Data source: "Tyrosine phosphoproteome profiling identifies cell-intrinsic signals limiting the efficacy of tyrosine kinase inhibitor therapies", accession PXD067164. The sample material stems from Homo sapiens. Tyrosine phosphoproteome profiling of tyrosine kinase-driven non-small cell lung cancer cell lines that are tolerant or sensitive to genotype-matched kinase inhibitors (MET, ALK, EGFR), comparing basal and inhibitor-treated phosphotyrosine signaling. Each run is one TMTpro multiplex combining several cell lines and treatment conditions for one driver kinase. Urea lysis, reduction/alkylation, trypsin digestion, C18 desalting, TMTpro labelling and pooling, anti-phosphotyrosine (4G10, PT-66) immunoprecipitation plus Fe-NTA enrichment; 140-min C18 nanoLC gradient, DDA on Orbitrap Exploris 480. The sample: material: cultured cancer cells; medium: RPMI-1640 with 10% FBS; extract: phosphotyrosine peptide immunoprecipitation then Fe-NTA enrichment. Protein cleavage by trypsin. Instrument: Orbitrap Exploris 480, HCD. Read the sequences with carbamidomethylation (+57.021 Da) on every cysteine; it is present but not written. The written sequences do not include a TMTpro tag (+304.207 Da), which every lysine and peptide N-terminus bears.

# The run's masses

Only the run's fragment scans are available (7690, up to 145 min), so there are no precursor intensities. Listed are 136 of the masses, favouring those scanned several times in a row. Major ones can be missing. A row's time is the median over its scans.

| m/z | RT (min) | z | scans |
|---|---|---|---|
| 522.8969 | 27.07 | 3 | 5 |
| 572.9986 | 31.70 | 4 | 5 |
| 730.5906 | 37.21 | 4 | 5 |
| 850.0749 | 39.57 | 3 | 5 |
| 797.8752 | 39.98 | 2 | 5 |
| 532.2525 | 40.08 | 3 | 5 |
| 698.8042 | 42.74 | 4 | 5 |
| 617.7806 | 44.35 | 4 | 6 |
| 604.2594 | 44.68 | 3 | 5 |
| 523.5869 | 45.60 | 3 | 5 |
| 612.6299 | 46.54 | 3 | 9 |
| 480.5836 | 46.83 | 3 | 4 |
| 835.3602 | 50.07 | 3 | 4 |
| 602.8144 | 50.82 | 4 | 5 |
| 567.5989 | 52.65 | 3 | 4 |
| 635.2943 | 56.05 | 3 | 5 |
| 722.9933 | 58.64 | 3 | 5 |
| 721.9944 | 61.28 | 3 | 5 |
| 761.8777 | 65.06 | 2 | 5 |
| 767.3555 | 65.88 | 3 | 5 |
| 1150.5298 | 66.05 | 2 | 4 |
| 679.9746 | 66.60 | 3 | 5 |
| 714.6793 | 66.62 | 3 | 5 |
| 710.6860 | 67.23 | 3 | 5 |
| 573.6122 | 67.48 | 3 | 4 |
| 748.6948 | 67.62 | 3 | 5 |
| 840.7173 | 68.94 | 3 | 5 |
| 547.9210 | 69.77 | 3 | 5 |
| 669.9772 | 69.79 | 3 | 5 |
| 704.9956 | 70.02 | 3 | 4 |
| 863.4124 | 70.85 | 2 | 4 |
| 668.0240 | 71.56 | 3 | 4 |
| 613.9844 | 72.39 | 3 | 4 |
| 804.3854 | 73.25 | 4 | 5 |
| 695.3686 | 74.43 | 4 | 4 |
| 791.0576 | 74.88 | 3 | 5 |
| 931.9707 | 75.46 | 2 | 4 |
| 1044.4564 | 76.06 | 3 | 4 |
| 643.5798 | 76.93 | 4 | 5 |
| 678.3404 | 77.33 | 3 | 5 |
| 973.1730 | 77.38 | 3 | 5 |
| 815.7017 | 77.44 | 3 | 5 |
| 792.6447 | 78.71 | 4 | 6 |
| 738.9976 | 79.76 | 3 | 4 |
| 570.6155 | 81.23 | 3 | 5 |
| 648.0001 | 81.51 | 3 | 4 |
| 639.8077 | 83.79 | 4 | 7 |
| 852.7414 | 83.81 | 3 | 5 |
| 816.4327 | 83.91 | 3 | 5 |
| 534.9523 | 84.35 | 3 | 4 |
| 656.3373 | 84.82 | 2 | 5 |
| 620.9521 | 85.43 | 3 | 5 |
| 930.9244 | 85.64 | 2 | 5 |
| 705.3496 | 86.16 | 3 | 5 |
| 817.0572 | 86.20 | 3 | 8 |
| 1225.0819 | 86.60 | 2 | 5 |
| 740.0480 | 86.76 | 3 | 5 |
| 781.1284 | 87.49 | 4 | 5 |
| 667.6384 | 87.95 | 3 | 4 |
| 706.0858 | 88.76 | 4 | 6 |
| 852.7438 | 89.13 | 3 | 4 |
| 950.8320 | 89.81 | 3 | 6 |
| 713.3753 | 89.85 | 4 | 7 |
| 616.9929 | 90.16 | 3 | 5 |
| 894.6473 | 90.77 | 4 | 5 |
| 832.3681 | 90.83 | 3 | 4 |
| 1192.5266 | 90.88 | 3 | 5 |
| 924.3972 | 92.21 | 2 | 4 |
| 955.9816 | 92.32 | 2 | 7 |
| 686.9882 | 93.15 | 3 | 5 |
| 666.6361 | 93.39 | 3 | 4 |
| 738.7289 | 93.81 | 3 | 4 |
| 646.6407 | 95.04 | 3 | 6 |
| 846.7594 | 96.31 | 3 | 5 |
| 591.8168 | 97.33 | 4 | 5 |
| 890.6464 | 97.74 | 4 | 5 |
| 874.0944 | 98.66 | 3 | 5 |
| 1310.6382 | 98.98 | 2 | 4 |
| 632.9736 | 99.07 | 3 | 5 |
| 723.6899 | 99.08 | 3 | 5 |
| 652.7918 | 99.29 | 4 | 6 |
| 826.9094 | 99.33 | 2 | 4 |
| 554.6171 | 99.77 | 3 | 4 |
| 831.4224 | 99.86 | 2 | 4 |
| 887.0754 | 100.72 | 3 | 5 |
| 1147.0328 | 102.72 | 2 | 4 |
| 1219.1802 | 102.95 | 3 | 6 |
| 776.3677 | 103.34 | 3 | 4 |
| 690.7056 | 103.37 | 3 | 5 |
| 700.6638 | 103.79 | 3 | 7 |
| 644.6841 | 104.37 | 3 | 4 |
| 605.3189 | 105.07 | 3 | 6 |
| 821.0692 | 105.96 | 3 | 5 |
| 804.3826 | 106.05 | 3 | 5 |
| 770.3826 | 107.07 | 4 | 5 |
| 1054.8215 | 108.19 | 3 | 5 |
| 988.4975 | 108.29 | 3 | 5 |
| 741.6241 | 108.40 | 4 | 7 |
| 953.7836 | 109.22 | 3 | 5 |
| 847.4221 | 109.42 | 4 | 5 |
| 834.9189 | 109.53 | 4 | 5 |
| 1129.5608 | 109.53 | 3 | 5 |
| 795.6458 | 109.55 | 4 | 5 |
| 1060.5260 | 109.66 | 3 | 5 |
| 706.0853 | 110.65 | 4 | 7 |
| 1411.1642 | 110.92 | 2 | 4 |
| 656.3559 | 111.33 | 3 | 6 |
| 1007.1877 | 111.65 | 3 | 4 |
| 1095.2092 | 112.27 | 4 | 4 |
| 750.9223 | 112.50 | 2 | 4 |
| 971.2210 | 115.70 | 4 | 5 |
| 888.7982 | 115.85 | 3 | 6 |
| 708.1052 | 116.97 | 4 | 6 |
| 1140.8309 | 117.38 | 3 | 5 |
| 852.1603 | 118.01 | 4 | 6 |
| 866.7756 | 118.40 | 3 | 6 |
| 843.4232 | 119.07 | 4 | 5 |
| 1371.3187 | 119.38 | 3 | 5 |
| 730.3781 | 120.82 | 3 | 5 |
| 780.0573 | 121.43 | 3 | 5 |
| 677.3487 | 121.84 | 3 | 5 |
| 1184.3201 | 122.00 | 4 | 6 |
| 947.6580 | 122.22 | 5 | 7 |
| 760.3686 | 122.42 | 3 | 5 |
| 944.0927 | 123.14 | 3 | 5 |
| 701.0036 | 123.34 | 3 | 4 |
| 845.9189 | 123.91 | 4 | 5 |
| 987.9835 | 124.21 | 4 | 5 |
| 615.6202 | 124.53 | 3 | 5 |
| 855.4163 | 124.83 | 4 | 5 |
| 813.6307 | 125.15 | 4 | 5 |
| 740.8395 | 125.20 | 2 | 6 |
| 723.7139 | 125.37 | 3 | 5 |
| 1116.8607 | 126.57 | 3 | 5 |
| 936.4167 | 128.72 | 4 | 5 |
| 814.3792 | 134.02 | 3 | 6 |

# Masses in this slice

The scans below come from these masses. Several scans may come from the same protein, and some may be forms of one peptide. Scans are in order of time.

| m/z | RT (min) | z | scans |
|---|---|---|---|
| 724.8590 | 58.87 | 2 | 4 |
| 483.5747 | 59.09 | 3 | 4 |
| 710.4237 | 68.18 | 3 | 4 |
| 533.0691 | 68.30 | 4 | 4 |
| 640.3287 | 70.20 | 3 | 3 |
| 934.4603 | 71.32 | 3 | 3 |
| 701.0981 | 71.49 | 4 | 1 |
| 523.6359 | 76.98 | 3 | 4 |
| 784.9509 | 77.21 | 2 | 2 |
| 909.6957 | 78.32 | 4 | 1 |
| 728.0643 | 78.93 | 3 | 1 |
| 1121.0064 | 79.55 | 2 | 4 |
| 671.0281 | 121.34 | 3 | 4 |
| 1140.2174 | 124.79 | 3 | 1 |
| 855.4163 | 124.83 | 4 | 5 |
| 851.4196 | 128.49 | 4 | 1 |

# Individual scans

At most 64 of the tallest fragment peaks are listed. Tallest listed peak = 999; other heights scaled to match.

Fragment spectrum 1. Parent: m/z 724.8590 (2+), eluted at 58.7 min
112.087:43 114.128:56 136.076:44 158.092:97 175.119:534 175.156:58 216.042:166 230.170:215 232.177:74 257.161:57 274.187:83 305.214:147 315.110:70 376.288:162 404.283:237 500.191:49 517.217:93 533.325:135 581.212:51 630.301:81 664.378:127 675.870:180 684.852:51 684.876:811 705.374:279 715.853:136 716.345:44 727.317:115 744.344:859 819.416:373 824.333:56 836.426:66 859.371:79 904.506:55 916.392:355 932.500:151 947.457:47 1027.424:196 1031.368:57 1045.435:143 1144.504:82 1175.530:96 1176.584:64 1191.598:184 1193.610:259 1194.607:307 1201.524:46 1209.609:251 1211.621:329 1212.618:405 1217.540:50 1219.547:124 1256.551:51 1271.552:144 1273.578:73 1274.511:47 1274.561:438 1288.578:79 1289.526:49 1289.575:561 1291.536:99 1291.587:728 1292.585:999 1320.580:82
Explained peaks:
175.119,y1 +R
274.187,y2 +V
517.217,y3 +Y[+79.9663]
630.301,y4 +I
744.344,y5 +N
859.371,y6 +D
916.392,y7 +G
1045.435,y8 +E
404.283,b1 +V
533.325,b2 +E
705.374,b4 +GD
819.416,b5 +N
932.500,b6 +I
1175.530,b7 +Y[+79.9663]
158.092,y1-NH3
257.161,y2-NH3
500.191,y3-NH3
727.317,y5-NH3
1027.424,y8-H2O
376.288,a1
904.506,a6
675.870,parent-H3PO4++
715.853,parent-H2O++
716.345,parent-NH3++
112.087,imm(R-NH3)
136.076,imm(Y)
216.042,imm(Y(ph))
305.214,cleaved tag
Call: VEGDNIY[+79.9663]VR
Match probability: 99%
Other candidates: nothing close
Protein: Band 4.1-like protein 2 (EPB41L2, O43491)

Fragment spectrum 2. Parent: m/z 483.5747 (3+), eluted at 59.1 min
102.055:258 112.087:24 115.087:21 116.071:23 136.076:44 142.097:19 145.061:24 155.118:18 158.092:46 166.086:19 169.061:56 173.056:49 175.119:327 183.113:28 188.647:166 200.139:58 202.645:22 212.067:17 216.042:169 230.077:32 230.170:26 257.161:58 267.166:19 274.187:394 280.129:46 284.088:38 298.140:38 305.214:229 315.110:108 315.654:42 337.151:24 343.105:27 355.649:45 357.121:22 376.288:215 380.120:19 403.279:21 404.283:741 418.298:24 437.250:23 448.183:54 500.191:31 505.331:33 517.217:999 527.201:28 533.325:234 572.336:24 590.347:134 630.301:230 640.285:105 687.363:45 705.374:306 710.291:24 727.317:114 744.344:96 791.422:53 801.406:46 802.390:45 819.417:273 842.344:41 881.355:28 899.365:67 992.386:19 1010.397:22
Same neutral mass as scan 1, in a different charge state and at about the same time. Shared peaks include that scan's b2, b4, b5, y1, y2, y3, y4 and y5.
Explained peaks:
175.119,y1 +R
274.187,y2 +V
517.217,y3 +Y[+79.9663]
630.301,y4 +I
315.654,y4++
744.344,y5 +N
404.283,b1 +V
533.325,b2 +E
590.347,b3 +G
705.374,b4 +D
819.417,b5 +N
158.092,y1-NH3
257.161,y2-NH3
500.191,y3-NH3
727.317,y5-NH3
842.344,y6-NH3
899.365,y7-NH3
572.336,b3-H2O
687.363,b4-H2O
801.406,b5-H2O
802.390,b5-NH3
376.288,a1
505.331,a2
791.422,a5
145.061,int. GD-CO
173.056,int. GD
230.077,int. DN
315.110,int. Y[+79.9663]V-CO
343.105,int. Y[+79.9663]V
357.121,int. IY[+79.9663]
102.055,imm(E)
112.087,imm(R-NH3)
136.076,imm(Y)
216.042,imm(Y(ph))
305.214,cleaved tag
Call: VEGDNIY[+79.9663]VR
Match probability: 99%
Other candidates: nothing close
Protein: Band 4.1-like protein 2 (EPB41L2, O43491)

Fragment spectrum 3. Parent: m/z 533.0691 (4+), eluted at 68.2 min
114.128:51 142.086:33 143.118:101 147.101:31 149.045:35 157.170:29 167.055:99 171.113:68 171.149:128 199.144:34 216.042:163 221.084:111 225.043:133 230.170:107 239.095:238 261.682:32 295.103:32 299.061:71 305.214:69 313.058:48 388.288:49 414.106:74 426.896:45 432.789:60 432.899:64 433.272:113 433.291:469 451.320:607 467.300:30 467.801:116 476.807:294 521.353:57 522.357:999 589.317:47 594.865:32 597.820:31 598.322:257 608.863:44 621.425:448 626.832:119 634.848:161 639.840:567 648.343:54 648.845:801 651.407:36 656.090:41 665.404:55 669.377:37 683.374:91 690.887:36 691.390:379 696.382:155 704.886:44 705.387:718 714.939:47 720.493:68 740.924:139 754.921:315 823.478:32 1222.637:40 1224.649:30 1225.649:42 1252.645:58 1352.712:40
Explained peaks:
451.320,y1 +K
522.357,y2 +A
261.682,y2++
621.425,y3 +V
720.493,y4 +V
433.272,b1 +Q
433.291,b2++ +K
476.807,b3++ +S
598.322,b4++ +Y[+79.9663]
648.845,b5++ +T
705.387,b6++ +L
754.921,b7++ +V
467.801,b3-H2O++
589.317,b4-H2O++
639.840,b5-H2O++
696.382,b6-H2O++
143.118,int. VA-CO
171.113,int. VA
171.149,int. VV-CO
199.144,int. VV
216.042,imm(Y(ph))
305.214,cleaved tag
Call: QKSY[+79.9663]TLVVAK
Match probability: 99%
Other candidates: nothing close
Protein: Band 4.1-like protein 2 (EPB41L2, O43491)

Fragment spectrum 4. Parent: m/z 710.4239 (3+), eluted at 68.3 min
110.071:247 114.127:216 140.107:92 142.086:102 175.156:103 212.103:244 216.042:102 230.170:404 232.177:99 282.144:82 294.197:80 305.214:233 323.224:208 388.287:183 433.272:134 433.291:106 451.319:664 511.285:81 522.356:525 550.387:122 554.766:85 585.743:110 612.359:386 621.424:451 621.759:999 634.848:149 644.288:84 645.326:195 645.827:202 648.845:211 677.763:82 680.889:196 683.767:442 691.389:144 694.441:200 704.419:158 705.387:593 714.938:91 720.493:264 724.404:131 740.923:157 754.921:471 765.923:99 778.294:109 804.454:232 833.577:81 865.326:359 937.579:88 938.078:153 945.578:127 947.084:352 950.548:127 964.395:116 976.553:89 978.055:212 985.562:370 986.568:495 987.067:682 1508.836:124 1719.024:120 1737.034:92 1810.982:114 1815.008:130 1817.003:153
The same neutral mass as scan 3, in a different charge state and at about the same time. Recurring here: that scan's b2++, b5++, b6++, b7++, y1, y2, y3 and y4.
Explained peaks:
451.319,y1 +K
522.356,y2 +A
621.424,y3 +V
720.493,y4 +V
833.577,y5 +L
433.272,b1 +Q
433.291,b2++ +K
648.845,b5++ +SY[+79.9663]T
705.387,b6++ +L
1508.836,b7 +V
754.921,b7++
804.454,b8++ +V
677.763,parent-H3PO4+++
704.419,parent-H2O+++
216.042,imm(Y(ph))
305.214,cleaved tag
Call: QKSY[+79.9663]TLVVAK
Match probability: 99%
Other candidates: nothing close
Protein: Band 4.1-like protein 2 (EPB41L2, O43491)

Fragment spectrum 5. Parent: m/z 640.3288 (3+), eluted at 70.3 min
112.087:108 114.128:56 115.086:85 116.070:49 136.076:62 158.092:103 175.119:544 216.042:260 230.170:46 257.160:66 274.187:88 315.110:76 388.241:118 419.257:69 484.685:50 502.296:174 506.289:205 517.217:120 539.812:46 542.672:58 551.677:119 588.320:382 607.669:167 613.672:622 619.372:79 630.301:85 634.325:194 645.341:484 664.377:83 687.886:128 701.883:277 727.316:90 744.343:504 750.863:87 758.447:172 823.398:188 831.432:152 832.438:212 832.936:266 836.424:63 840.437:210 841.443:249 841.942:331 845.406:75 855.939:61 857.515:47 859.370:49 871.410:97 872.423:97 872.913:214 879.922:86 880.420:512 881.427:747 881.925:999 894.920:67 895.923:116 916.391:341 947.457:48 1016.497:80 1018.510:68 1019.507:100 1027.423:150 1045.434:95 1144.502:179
Against scan 1, the neutral mass is about 470.26 Da heavier. Shared peaks include that scan's y1, y2, y3, y4, y5, y6, y7 and y8.
Explained peaks:
175.119,y1 +R
274.187,y2 +V
517.217,y3 +Y[+79.9663]
630.301,y4 +I
744.343,y5 +N
859.370,y6 +D
916.391,y7 +G
1045.434,y8 +E
1144.502,y9 +V
750.863,y12++ +SLR
419.257,b1 +N
506.289,b2 +S
619.372,b3 +L
388.241,b4++ +R
502.296,b6++ +VE
588.320,b8++ +GD
645.341,b9++ +N
701.883,b10++ +I
823.398,b11++ +Y[+79.9663]
158.092,y1-NH3
257.160,y2-NH3
727.316,y5-NH3
1027.423,y8-H2O
758.447,b4-NH3
857.515,b5-NH3
607.669,parent-H3PO4+++
634.325,parent-H2O+++
112.087,imm(R-NH3)
136.076,imm(Y)
216.042,imm(Y(ph))
Call: NSLRVEGDNIY[+79.9663]VR
Match probability: 99%
Other candidates: nothing close
Protein: Band 4.1-like protein 2 (EPB41L2, O43491)

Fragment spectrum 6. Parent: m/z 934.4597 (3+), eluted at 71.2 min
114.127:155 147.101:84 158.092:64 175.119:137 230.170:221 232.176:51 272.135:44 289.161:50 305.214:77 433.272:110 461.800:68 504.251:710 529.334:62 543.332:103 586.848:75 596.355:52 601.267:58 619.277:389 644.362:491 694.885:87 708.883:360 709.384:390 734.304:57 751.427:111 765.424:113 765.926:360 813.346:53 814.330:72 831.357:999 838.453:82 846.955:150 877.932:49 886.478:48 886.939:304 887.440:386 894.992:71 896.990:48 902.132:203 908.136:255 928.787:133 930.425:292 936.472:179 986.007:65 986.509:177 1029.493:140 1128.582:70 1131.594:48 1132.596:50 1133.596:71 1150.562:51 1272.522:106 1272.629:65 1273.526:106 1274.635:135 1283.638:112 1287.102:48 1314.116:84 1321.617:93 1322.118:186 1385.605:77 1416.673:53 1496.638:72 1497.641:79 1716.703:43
Explained peaks:
175.119,y1 +R
289.161,y2 +N
504.251,y4 +SQ
619.277,y5 +D
734.304,y6 +D
831.357,y7 +P
930.425,y8 +V
1029.493,y9 +V
1272.522,y10 +Y[+79.9663]
1385.605,y11 +I
1716.703,y14 +SDE
433.272,b1 +Q
461.800,b3++ +KG
543.332,b4++ +Y
586.848,b5++ +S
644.362,b6++ +D
708.883,b7++ +E
765.424,b8++ +I
886.939,b9++ +Y[+79.9663]
936.472,b10++ +V
986.007,b11++ +V
1314.116,b17++
158.092,y1-NH3
272.135,y2-NH3
601.267,y5-H2O
813.346,y7-H2O
814.330,y7-NH3
1496.638,y12-H2O
877.932,b9-H2O++
928.787,parent-NH3+++
305.214,cleaved tag
709.384,b7++ 13C
887.440,b9++ 13C
1273.526,y10 13C
1497.641,y12-H2O 13C
Call: QKGYSDEIY[+79.9663]VVPDDSQNR
Match probability: 99%
Other candidates: nothing close
Protein: Rho GTPase-activating protein 5 (ARHGAP5, Q13017)

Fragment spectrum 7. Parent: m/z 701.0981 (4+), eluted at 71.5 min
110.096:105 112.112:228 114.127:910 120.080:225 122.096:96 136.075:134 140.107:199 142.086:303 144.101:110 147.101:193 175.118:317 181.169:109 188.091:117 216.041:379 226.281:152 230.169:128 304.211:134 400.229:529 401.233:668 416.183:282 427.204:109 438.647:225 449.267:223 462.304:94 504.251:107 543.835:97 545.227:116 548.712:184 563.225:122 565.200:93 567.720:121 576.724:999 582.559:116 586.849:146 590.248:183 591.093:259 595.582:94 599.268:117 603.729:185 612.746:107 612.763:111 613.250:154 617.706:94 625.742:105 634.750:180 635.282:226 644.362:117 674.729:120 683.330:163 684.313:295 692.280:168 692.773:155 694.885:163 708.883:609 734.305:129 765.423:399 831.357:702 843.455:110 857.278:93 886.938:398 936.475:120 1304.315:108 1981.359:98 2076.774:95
Same neutral mass as scan 6, at another charge and at about the same time. Recurring here: scan 6's b7++, b8++, b9++, b10++, y1, y4, y6 and y7.
Explained peaks:
175.118,y1 +R
504.251,y4 +SQN
734.305,y6 +DD
831.357,y7 +P
416.183,y7++
586.849,b5++
644.362,b6++ +D
708.883,b7++ +E
765.423,b8++ +I
886.938,b9++ +Y[+79.9663]
936.475,b10++ +V
136.075,imm(Y)
216.041,imm(Y(ph))
Call: QKGYSDEIY[+79.9663]VVPDDSQNR
Match probability: 99%
Other candidates: nothing close
Protein: Rho GTPase-activating protein 5 (ARHGAP5, Q13017)

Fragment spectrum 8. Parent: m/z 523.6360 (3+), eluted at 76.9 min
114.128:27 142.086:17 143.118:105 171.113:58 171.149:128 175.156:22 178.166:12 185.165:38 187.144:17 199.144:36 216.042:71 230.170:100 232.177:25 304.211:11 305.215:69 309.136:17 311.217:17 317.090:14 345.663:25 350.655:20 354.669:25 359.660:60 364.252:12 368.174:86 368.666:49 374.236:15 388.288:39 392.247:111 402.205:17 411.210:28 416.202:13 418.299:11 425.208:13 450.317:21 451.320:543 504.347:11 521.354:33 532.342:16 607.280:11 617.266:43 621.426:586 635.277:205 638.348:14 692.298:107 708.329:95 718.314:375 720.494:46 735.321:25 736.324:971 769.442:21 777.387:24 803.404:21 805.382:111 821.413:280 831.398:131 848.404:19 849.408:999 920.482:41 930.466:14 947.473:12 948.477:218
Compared with scan 3, the neutral mass is about 560.36 Da lighter. Shared peaks include scan 3's y1, y3 and y4.
Explained peaks:
451.320,y1 +K
621.426,y3 +VA
311.217,y3++
720.494,y4 +V
392.247,b1 +S
635.277,b2 +Y[+79.9663]
736.324,b3 +T
849.408,b4 +L
948.477,b5 +V
504.347,y2-H2O
617.266,b2-H2O
718.314,b3-H2O
831.398,b4-H2O
930.466,b5-H2O
364.252,a1
607.280,a2
708.329,a3
821.413,a4
920.482,a5
143.118,int. VA-CO
171.113,int. VA
171.149,int. VV-CO
199.144,int. VV
216.042,imm(Y(ph))
305.215,cleaved tag
Call: SY[+79.9663]TLVVAK
Match probability: 99%
Other candidates: nothing close
Protein: Band 4.1-like protein 2 (EPB41L2, O43491)

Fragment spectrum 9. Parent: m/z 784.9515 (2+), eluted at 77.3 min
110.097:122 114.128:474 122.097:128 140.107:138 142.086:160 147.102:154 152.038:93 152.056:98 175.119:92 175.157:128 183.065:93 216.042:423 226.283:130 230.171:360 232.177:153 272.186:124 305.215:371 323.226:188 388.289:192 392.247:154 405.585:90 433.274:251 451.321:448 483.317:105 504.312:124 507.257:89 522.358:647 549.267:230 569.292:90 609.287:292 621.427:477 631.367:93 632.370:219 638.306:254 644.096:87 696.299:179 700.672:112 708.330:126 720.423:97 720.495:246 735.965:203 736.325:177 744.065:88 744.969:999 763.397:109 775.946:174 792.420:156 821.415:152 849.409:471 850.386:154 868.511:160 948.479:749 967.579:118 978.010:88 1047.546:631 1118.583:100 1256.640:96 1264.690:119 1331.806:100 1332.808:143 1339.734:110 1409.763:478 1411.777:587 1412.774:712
Same neutral mass as scan 8, in a different charge state and at about the same time. Shared peaks include scan 8's b1, b3, b4, b5, y1, y3 and y4.
Explained peaks:
451.321,y1 +K
522.358,y2 +A
621.427,y3 +V
720.495,y4 +V
392.247,b1 +S
736.325,b3 +Y[+79.9663]T
849.409,b4 +L
948.479,b5 +V
1047.546,b6 +V
1118.583,b7 +A
708.330,a3
821.415,a4
735.965,parent-H3PO4++
775.946,parent-H2O++
216.042,imm(Y(ph))
305.215,cleaved tag
Call: SY[+79.9663]TLVVAK
Match probability: 99%
Other candidates: nothing close
Protein: Band 4.1-like protein 2 (EPB41L2, O43491)

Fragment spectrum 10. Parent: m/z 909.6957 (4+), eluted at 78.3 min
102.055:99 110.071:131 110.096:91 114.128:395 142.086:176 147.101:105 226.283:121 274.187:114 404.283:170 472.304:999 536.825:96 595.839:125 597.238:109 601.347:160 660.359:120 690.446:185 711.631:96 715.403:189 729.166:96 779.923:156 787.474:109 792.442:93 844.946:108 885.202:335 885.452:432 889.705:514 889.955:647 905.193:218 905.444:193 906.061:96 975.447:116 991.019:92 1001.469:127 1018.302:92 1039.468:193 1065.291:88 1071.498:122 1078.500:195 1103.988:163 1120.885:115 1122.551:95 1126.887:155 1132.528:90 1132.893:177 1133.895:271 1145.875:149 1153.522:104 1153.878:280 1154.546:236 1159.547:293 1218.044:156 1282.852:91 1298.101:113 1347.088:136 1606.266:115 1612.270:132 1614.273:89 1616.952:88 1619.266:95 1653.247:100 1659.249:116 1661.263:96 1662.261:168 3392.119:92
Explained peaks:
690.446,y4
472.304,y6++ +PR
536.825,y7++ +E
601.347,y8++ +E
715.403,y10++ +VE
779.923,y11++ +E
1001.469,y22+++
404.283,b1 +V
792.442,b5
595.839,b8++ +IRE
660.359,b9++ +E
1039.468,b14++
1103.988,b15++ +E
1153.522,b16++ +V
1218.044,b17++ +E
1347.088,b19++ +EE
885.202,parent-H3PO4++++
905.193,parent-H2O++++
905.444,parent-NH3++++
102.055,imm(E)
885.452,parent-H3PO4++++ 13C
Call: VTEGTIREEQEY[+79.9663]EEEVEEEPRPAAK
Match probability: 99%
Other candidates: nothing close
Protein: Band 4.1-like protein 2 (EPB41L2, O43491)

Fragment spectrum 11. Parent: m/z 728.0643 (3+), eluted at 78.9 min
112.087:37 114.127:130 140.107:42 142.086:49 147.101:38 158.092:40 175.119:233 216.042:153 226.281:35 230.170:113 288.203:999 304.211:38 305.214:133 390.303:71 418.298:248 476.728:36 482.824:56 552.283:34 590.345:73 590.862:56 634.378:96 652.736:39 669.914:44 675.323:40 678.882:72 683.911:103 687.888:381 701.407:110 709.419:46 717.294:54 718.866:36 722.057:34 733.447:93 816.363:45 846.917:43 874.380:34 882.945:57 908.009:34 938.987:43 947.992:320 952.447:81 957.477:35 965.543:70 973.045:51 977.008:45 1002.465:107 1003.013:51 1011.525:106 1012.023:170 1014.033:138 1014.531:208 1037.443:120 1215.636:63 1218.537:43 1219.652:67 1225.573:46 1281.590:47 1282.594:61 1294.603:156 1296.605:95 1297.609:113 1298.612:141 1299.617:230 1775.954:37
Explained peaks:
175.119,y1 +R
288.203,y2 +I
717.294,y5 +Y[+79.9663]AD
816.363,y6 +V
1002.465,y8 +SV
1218.537,y10 +SE
882.945,y12++ +NK
418.298,b1 +I
482.824,b3++ +NK
590.862,b5++ +SE
634.378,b6++ +S
683.911,b7++ +V
733.447,b8++ +V
947.992,b11++ +Y[+79.9663]AD
158.092,y1-NH3
938.987,b11-H2O++
390.303,a1
722.057,parent-H2O+++
112.087,imm(R-NH3)
216.042,imm(Y(ph))
305.214,cleaved tag
Call: INKSESVVY[+79.9663]ADIR
Match probability: 99%
Other candidates: nothing close
Protein: Myelin protein zero-like protein 1 (MPZL1, O95297)

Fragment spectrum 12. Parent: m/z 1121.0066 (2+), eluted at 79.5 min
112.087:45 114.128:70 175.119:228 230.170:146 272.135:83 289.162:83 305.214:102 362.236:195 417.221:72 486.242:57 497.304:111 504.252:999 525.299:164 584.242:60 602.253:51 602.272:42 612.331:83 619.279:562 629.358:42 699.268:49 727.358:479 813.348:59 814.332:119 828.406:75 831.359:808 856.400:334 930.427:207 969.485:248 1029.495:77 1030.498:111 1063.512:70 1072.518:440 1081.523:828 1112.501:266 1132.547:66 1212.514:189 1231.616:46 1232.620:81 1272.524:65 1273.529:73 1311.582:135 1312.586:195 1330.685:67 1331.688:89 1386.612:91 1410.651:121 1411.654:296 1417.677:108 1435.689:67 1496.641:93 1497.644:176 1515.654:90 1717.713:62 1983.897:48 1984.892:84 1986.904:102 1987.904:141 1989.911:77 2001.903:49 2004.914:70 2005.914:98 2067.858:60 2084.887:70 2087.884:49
Relative to scan 6, this peptide measures about 560.36 Da lighter. The peaks in common include that scan's y1, y2, y4, y5, y7, y8, y9 and y10.
Explained peaks:
175.119,y1 +R
289.162,y2 +N
417.221,y3 +Q
504.252,y4 +S
619.279,y5 +D
831.359,y7 +PD
930.427,y8 +V
1029.495,y9 +V
1272.524,y10 +Y[+79.9663]
362.236,b1 +G
525.299,b2 +Y
612.331,b3 +S
727.358,b4 +D
856.400,b5 +E
969.485,b6 +I
1212.514,b7 +Y[+79.9663]
1311.582,b8 +V
1410.651,b9 +V
272.135,y2-NH3
486.242,y4-H2O
602.253,y5-NH3
813.348,y7-H2O
814.332,y7-NH3
1496.641,y12-H2O
497.304,a2
828.406,a5
1112.501,parent-NH3++
112.087,imm(R-NH3)
305.214,cleaved tag
1273.529,y10 13C
1312.586,b8 13C
Call: GYSDEIY[+79.9663]VVPDDSQNR
Match probability: 99%
Other candidates: nothing close
Protein: Rho GTPase-activating protein 5 (ARHGAP5, Q13017)

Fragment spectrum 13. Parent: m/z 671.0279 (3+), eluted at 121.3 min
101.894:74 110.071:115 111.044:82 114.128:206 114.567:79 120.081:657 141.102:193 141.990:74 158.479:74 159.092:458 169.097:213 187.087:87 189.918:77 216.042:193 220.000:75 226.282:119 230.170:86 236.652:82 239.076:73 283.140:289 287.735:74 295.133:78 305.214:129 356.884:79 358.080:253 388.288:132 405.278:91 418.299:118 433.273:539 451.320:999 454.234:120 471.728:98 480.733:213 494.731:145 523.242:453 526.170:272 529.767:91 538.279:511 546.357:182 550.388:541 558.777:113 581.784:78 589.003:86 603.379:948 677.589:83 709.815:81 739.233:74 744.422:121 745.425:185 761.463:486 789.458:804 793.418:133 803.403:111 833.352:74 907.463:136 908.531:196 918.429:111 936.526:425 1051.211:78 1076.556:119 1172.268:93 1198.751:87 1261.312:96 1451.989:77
Explained peaks:
451.320,y1 +K
550.388,y2 +V
793.418,y3 +Y[+79.9663]
907.463,y4 +N
454.234,y4++
538.279,y6++ +PA
433.273,b1 +Q
546.357,b2 +I
603.379,b3 +G
789.458,b4 +W
936.526,b5 +F
529.767,y6-NH3++
405.278,a1
761.463,a4
908.531,a5
141.102,int. PA-CO
169.097,int. PA
283.140,int. PAN
358.080,int. NY[+79.9663]
526.170,int. PANY[+79.9663]
120.081,imm(F)
159.092,imm(W)
216.042,imm(Y(ph))
305.214,cleaved tag
Call: QIGWFPANY[+79.9663]VK
Match probability: 99%
Other candidates: nothing close
Protein: Intersectin-1 (ITSN1, Q15811)

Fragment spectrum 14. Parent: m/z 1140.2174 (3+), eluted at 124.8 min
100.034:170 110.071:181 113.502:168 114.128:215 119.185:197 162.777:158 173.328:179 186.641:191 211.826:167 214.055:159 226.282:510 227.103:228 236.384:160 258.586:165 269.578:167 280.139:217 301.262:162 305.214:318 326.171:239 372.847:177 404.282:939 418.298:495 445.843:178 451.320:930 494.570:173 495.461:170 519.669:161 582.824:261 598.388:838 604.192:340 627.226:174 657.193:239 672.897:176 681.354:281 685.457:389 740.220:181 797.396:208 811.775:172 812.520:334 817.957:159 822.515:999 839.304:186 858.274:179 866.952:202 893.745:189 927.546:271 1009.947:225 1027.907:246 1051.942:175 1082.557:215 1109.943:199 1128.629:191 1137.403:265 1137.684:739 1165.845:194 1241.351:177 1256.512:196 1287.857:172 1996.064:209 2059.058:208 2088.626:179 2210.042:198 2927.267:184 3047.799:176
Explained peaks:
451.320,y1 +K
598.388,y2 +F
812.520,y4 +TI
927.546,y5 +D
1137.684,y7 +PI
404.282,b1 +V
685.457,b4 +PLA
822.515,b5 +H
326.171,int. PID
604.192,int. PEDM[+15.9949]D
657.193,int. PSDNY[+79.9663]
110.071,imm(H)
305.214,cleaved tag
Call: VPLAHPEDM[+15.9949]DPSDNY[+79.9663]AEPIDTIFK
Match probability: 85%
Other candidates: nothing close
Protein: Rho GTPase-activating protein 5 (ARHGAP5, Q13017)

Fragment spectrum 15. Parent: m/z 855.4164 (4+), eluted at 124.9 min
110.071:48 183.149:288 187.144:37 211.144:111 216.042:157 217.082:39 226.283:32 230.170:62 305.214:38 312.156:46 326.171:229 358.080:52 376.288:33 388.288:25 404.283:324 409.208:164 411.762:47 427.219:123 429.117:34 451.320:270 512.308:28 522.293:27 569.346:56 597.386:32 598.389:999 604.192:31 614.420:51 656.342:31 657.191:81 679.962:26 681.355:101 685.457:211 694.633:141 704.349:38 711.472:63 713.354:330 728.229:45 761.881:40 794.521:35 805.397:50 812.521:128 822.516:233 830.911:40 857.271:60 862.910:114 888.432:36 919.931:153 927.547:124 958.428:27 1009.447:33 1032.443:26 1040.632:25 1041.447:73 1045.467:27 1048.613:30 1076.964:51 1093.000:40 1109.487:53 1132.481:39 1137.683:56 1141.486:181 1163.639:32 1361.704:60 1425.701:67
The same neutral mass as scan 14, in a different charge state and at about the same time. Shared peaks include that scan's b1, b4, b5, y1, y2, y4, y5 and y7.
Explained peaks:
451.320,y1 +K
598.389,y2 +F
711.472,y3 +I
812.521,y4 +T
927.547,y5 +D
1040.632,y6 +I
1137.683,y7 +P
569.346,y7++
404.283,b1 +V
614.420,b3 +PL
685.457,b4 +A
822.516,b5 +H
411.762,b5++
1048.613,b7 +PE
1163.639,b8 +D
1425.701,b10 +M[+15.9949]D
713.354,b10++
761.881,b11++ +P
805.397,b12++ +S
862.910,b13++ +D
919.931,b14++ +N
1041.447,b15++ +Y[+79.9663]
1076.964,b16++ +A
1141.486,b17++ +E
512.308,y6-NH3++
1361.704,b10-CH4SO
704.349,b10-H2O++
1032.443,b15-H2O++
1132.481,b17-H2O++
376.288,a1
794.521,a5
183.149,int. PL-CO
211.144,int. PL
217.082,int. DT
326.171,int. PID
358.080,int. NY[+79.9663]
427.219,int. PIDT
429.117,int. NY[+79.9663]A
604.192,int. PEDM[+15.9949]D
657.191,int. PSDNY[+79.9663]
728.229,int. PSDNY[+79.9663]A
110.071,imm(H)
216.042,imm(Y(ph))
305.214,cleaved tag
Call: VPLAHPEDM[+15.9949]DPSDNY[+79.9663]AEPIDTIFK
Match probability: 99%
Other candidates: nothing close
Protein: Rho GTPase-activating protein 5 (ARHGAP5, Q13017)

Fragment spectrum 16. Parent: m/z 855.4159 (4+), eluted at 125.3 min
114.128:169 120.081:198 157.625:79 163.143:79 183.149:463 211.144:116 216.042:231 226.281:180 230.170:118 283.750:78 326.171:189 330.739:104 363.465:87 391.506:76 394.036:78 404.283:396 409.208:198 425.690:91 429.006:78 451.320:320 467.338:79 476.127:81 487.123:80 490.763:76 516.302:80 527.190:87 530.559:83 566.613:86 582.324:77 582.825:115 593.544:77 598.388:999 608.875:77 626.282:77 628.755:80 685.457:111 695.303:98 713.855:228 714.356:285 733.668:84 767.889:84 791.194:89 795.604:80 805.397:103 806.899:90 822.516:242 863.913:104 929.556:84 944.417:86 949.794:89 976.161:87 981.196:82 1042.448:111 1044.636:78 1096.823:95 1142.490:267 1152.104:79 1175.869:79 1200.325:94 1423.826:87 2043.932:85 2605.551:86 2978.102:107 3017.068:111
The same precursor as scan 15 and at about the same time. The peaks in common include that scan's b1, b4, b5, b12++, y1 and y2.
Explained peaks:
451.320,y1 +K
598.388,y2 +F
404.283,b1 +V
685.457,b4 +PLA
822.516,b5 +H
582.324,b8++ +PED
805.397,b12++
326.171,int. PID
120.081,imm(F)
216.042,imm(Y(ph))
Call: VPLAHPEDM[+15.9949]DPSDNY[+79.9663]AEPIDTIFK
Match probability: 90%
Other candidates: nothing close
Protein: Rho GTPase-activating protein 5 (ARHGAP5, Q13017)

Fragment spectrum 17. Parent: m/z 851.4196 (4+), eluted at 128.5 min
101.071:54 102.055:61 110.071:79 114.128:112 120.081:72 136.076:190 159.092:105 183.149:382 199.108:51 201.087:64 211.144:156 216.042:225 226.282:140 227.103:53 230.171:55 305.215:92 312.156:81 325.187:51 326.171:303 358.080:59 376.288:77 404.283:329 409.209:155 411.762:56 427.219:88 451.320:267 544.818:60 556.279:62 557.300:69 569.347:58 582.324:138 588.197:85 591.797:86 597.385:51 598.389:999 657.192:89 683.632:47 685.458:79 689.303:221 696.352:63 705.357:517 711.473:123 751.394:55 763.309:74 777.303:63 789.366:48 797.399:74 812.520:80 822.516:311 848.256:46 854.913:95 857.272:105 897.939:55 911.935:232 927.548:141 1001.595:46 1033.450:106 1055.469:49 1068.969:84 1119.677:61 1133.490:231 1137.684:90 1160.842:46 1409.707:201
Against scan 14, this peptide measures about 15.98 Da lighter. Shared peaks include that scan's b1, b4, b5, y1, y2, y4, y5 and y7.
Explained peaks:
451.320,y1 +K
598.389,y2 +F
711.473,y3 +I
812.520,y4 +T
927.548,y5 +D
1137.684,y7 +PI
569.347,y7++
404.283,b1 +V
685.458,b4 +PLA
822.516,b5 +H
411.762,b5++
582.324,b8++ +PED
1409.707,b10 +MD
705.357,b10++
797.399,b12++ +PS
854.913,b13++ +D
911.935,b14++ +N
1033.450,b15++ +Y[+79.9663]
1068.969,b16++ +A
1133.490,b17++ +E
1119.677,y7-H2O
696.352,b10-H2O++
376.288,a1
183.149,int. PL-CO
199.108,int. PE-CO
201.087,int. AE
211.144,int. PL
227.103,int. PE
326.171,int. PID
358.080,int. NY[+79.9663]
427.219,int. PIDT
588.197,int. PEDMD
657.192,int. PSDNY[+79.9663]
102.055,imm(E)
110.071,imm(H)
120.081,imm(F)
136.076,imm(Y)
216.042,imm(Y(ph))
305.215,cleaved tag
Call: VPLAHPEDMDPSDNY[+79.9663]AEPIDTIFK
Match probability: 99%
Other candidates: nothing close
Protein: Rho GTPase-activating protein 5 (ARHGAP5, Q13017)

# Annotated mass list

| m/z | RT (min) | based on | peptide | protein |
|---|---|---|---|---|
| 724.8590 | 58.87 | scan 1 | VEGDNIY[+79.9663]VR | EPB41L2 |
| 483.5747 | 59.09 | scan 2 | VEGDNIY[+79.9663]VR | EPB41L2 |
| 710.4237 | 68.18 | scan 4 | QKSY[+79.9663]TLVVAK | EPB41L2 |
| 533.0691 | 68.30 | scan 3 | QKSY[+79.9663]TLVVAK | EPB41L2 |
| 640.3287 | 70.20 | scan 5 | NSLRVEGDNIY[+79.9663]VR | EPB41L2 |
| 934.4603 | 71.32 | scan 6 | QKGYSDEIY[+79.9663]VVPDDSQNR | ARHGAP5 |
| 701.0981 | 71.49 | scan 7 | QKGYSDEIY[+79.9663]VVPDDSQNR | ARHGAP5 |
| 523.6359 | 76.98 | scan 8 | SY[+79.9663]TLVVAK | EPB41L2 |
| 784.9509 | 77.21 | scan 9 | SY[+79.9663]TLVVAK | EPB41L2 |
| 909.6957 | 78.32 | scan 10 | VTEGTIREEQEY[+79.9663]EEEVEEEPRPAAK | EPB41L2 |
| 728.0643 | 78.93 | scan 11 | INKSESVVY[+79.9663]ADIR | MPZL1 |
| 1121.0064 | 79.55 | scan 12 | GYSDEIY[+79.9663]VVPDDSQNR | ARHGAP5 |
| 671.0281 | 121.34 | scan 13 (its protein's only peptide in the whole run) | QIGWFPANY[+79.9663]VK | ITSN1 (rests on one peptide) |
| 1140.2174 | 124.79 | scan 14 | VPLAHPEDM[+15.9949]DPSDNY[+79.9663]AEPIDTIFK | ARHGAP5 |
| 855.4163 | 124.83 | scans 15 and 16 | VPLAHPEDM[+15.9949]DPSDNY[+79.9663]AEPIDTIFK | ARHGAP5 |
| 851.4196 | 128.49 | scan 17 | VPLAHPEDMDPSDNY[+79.9663]AEPIDTIFK | ARHGAP5 |

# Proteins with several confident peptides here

- Scans 1, 2, 3, 4, 5, 8, 9 and 10: 5 peptides of Band 4.1-like protein 2 (EPB41L2, O43491). These scans cover residues 85-94, 613-625 and 762-786 of its 1005 residues.
- Scans 6, 7, 12, 14, 15, 16 and 17: 3 peptides of Rho GTPase-activating protein 5 (ARHGAP5, Q13017). These scans cover residues 1077-1118 of its 1502 residues.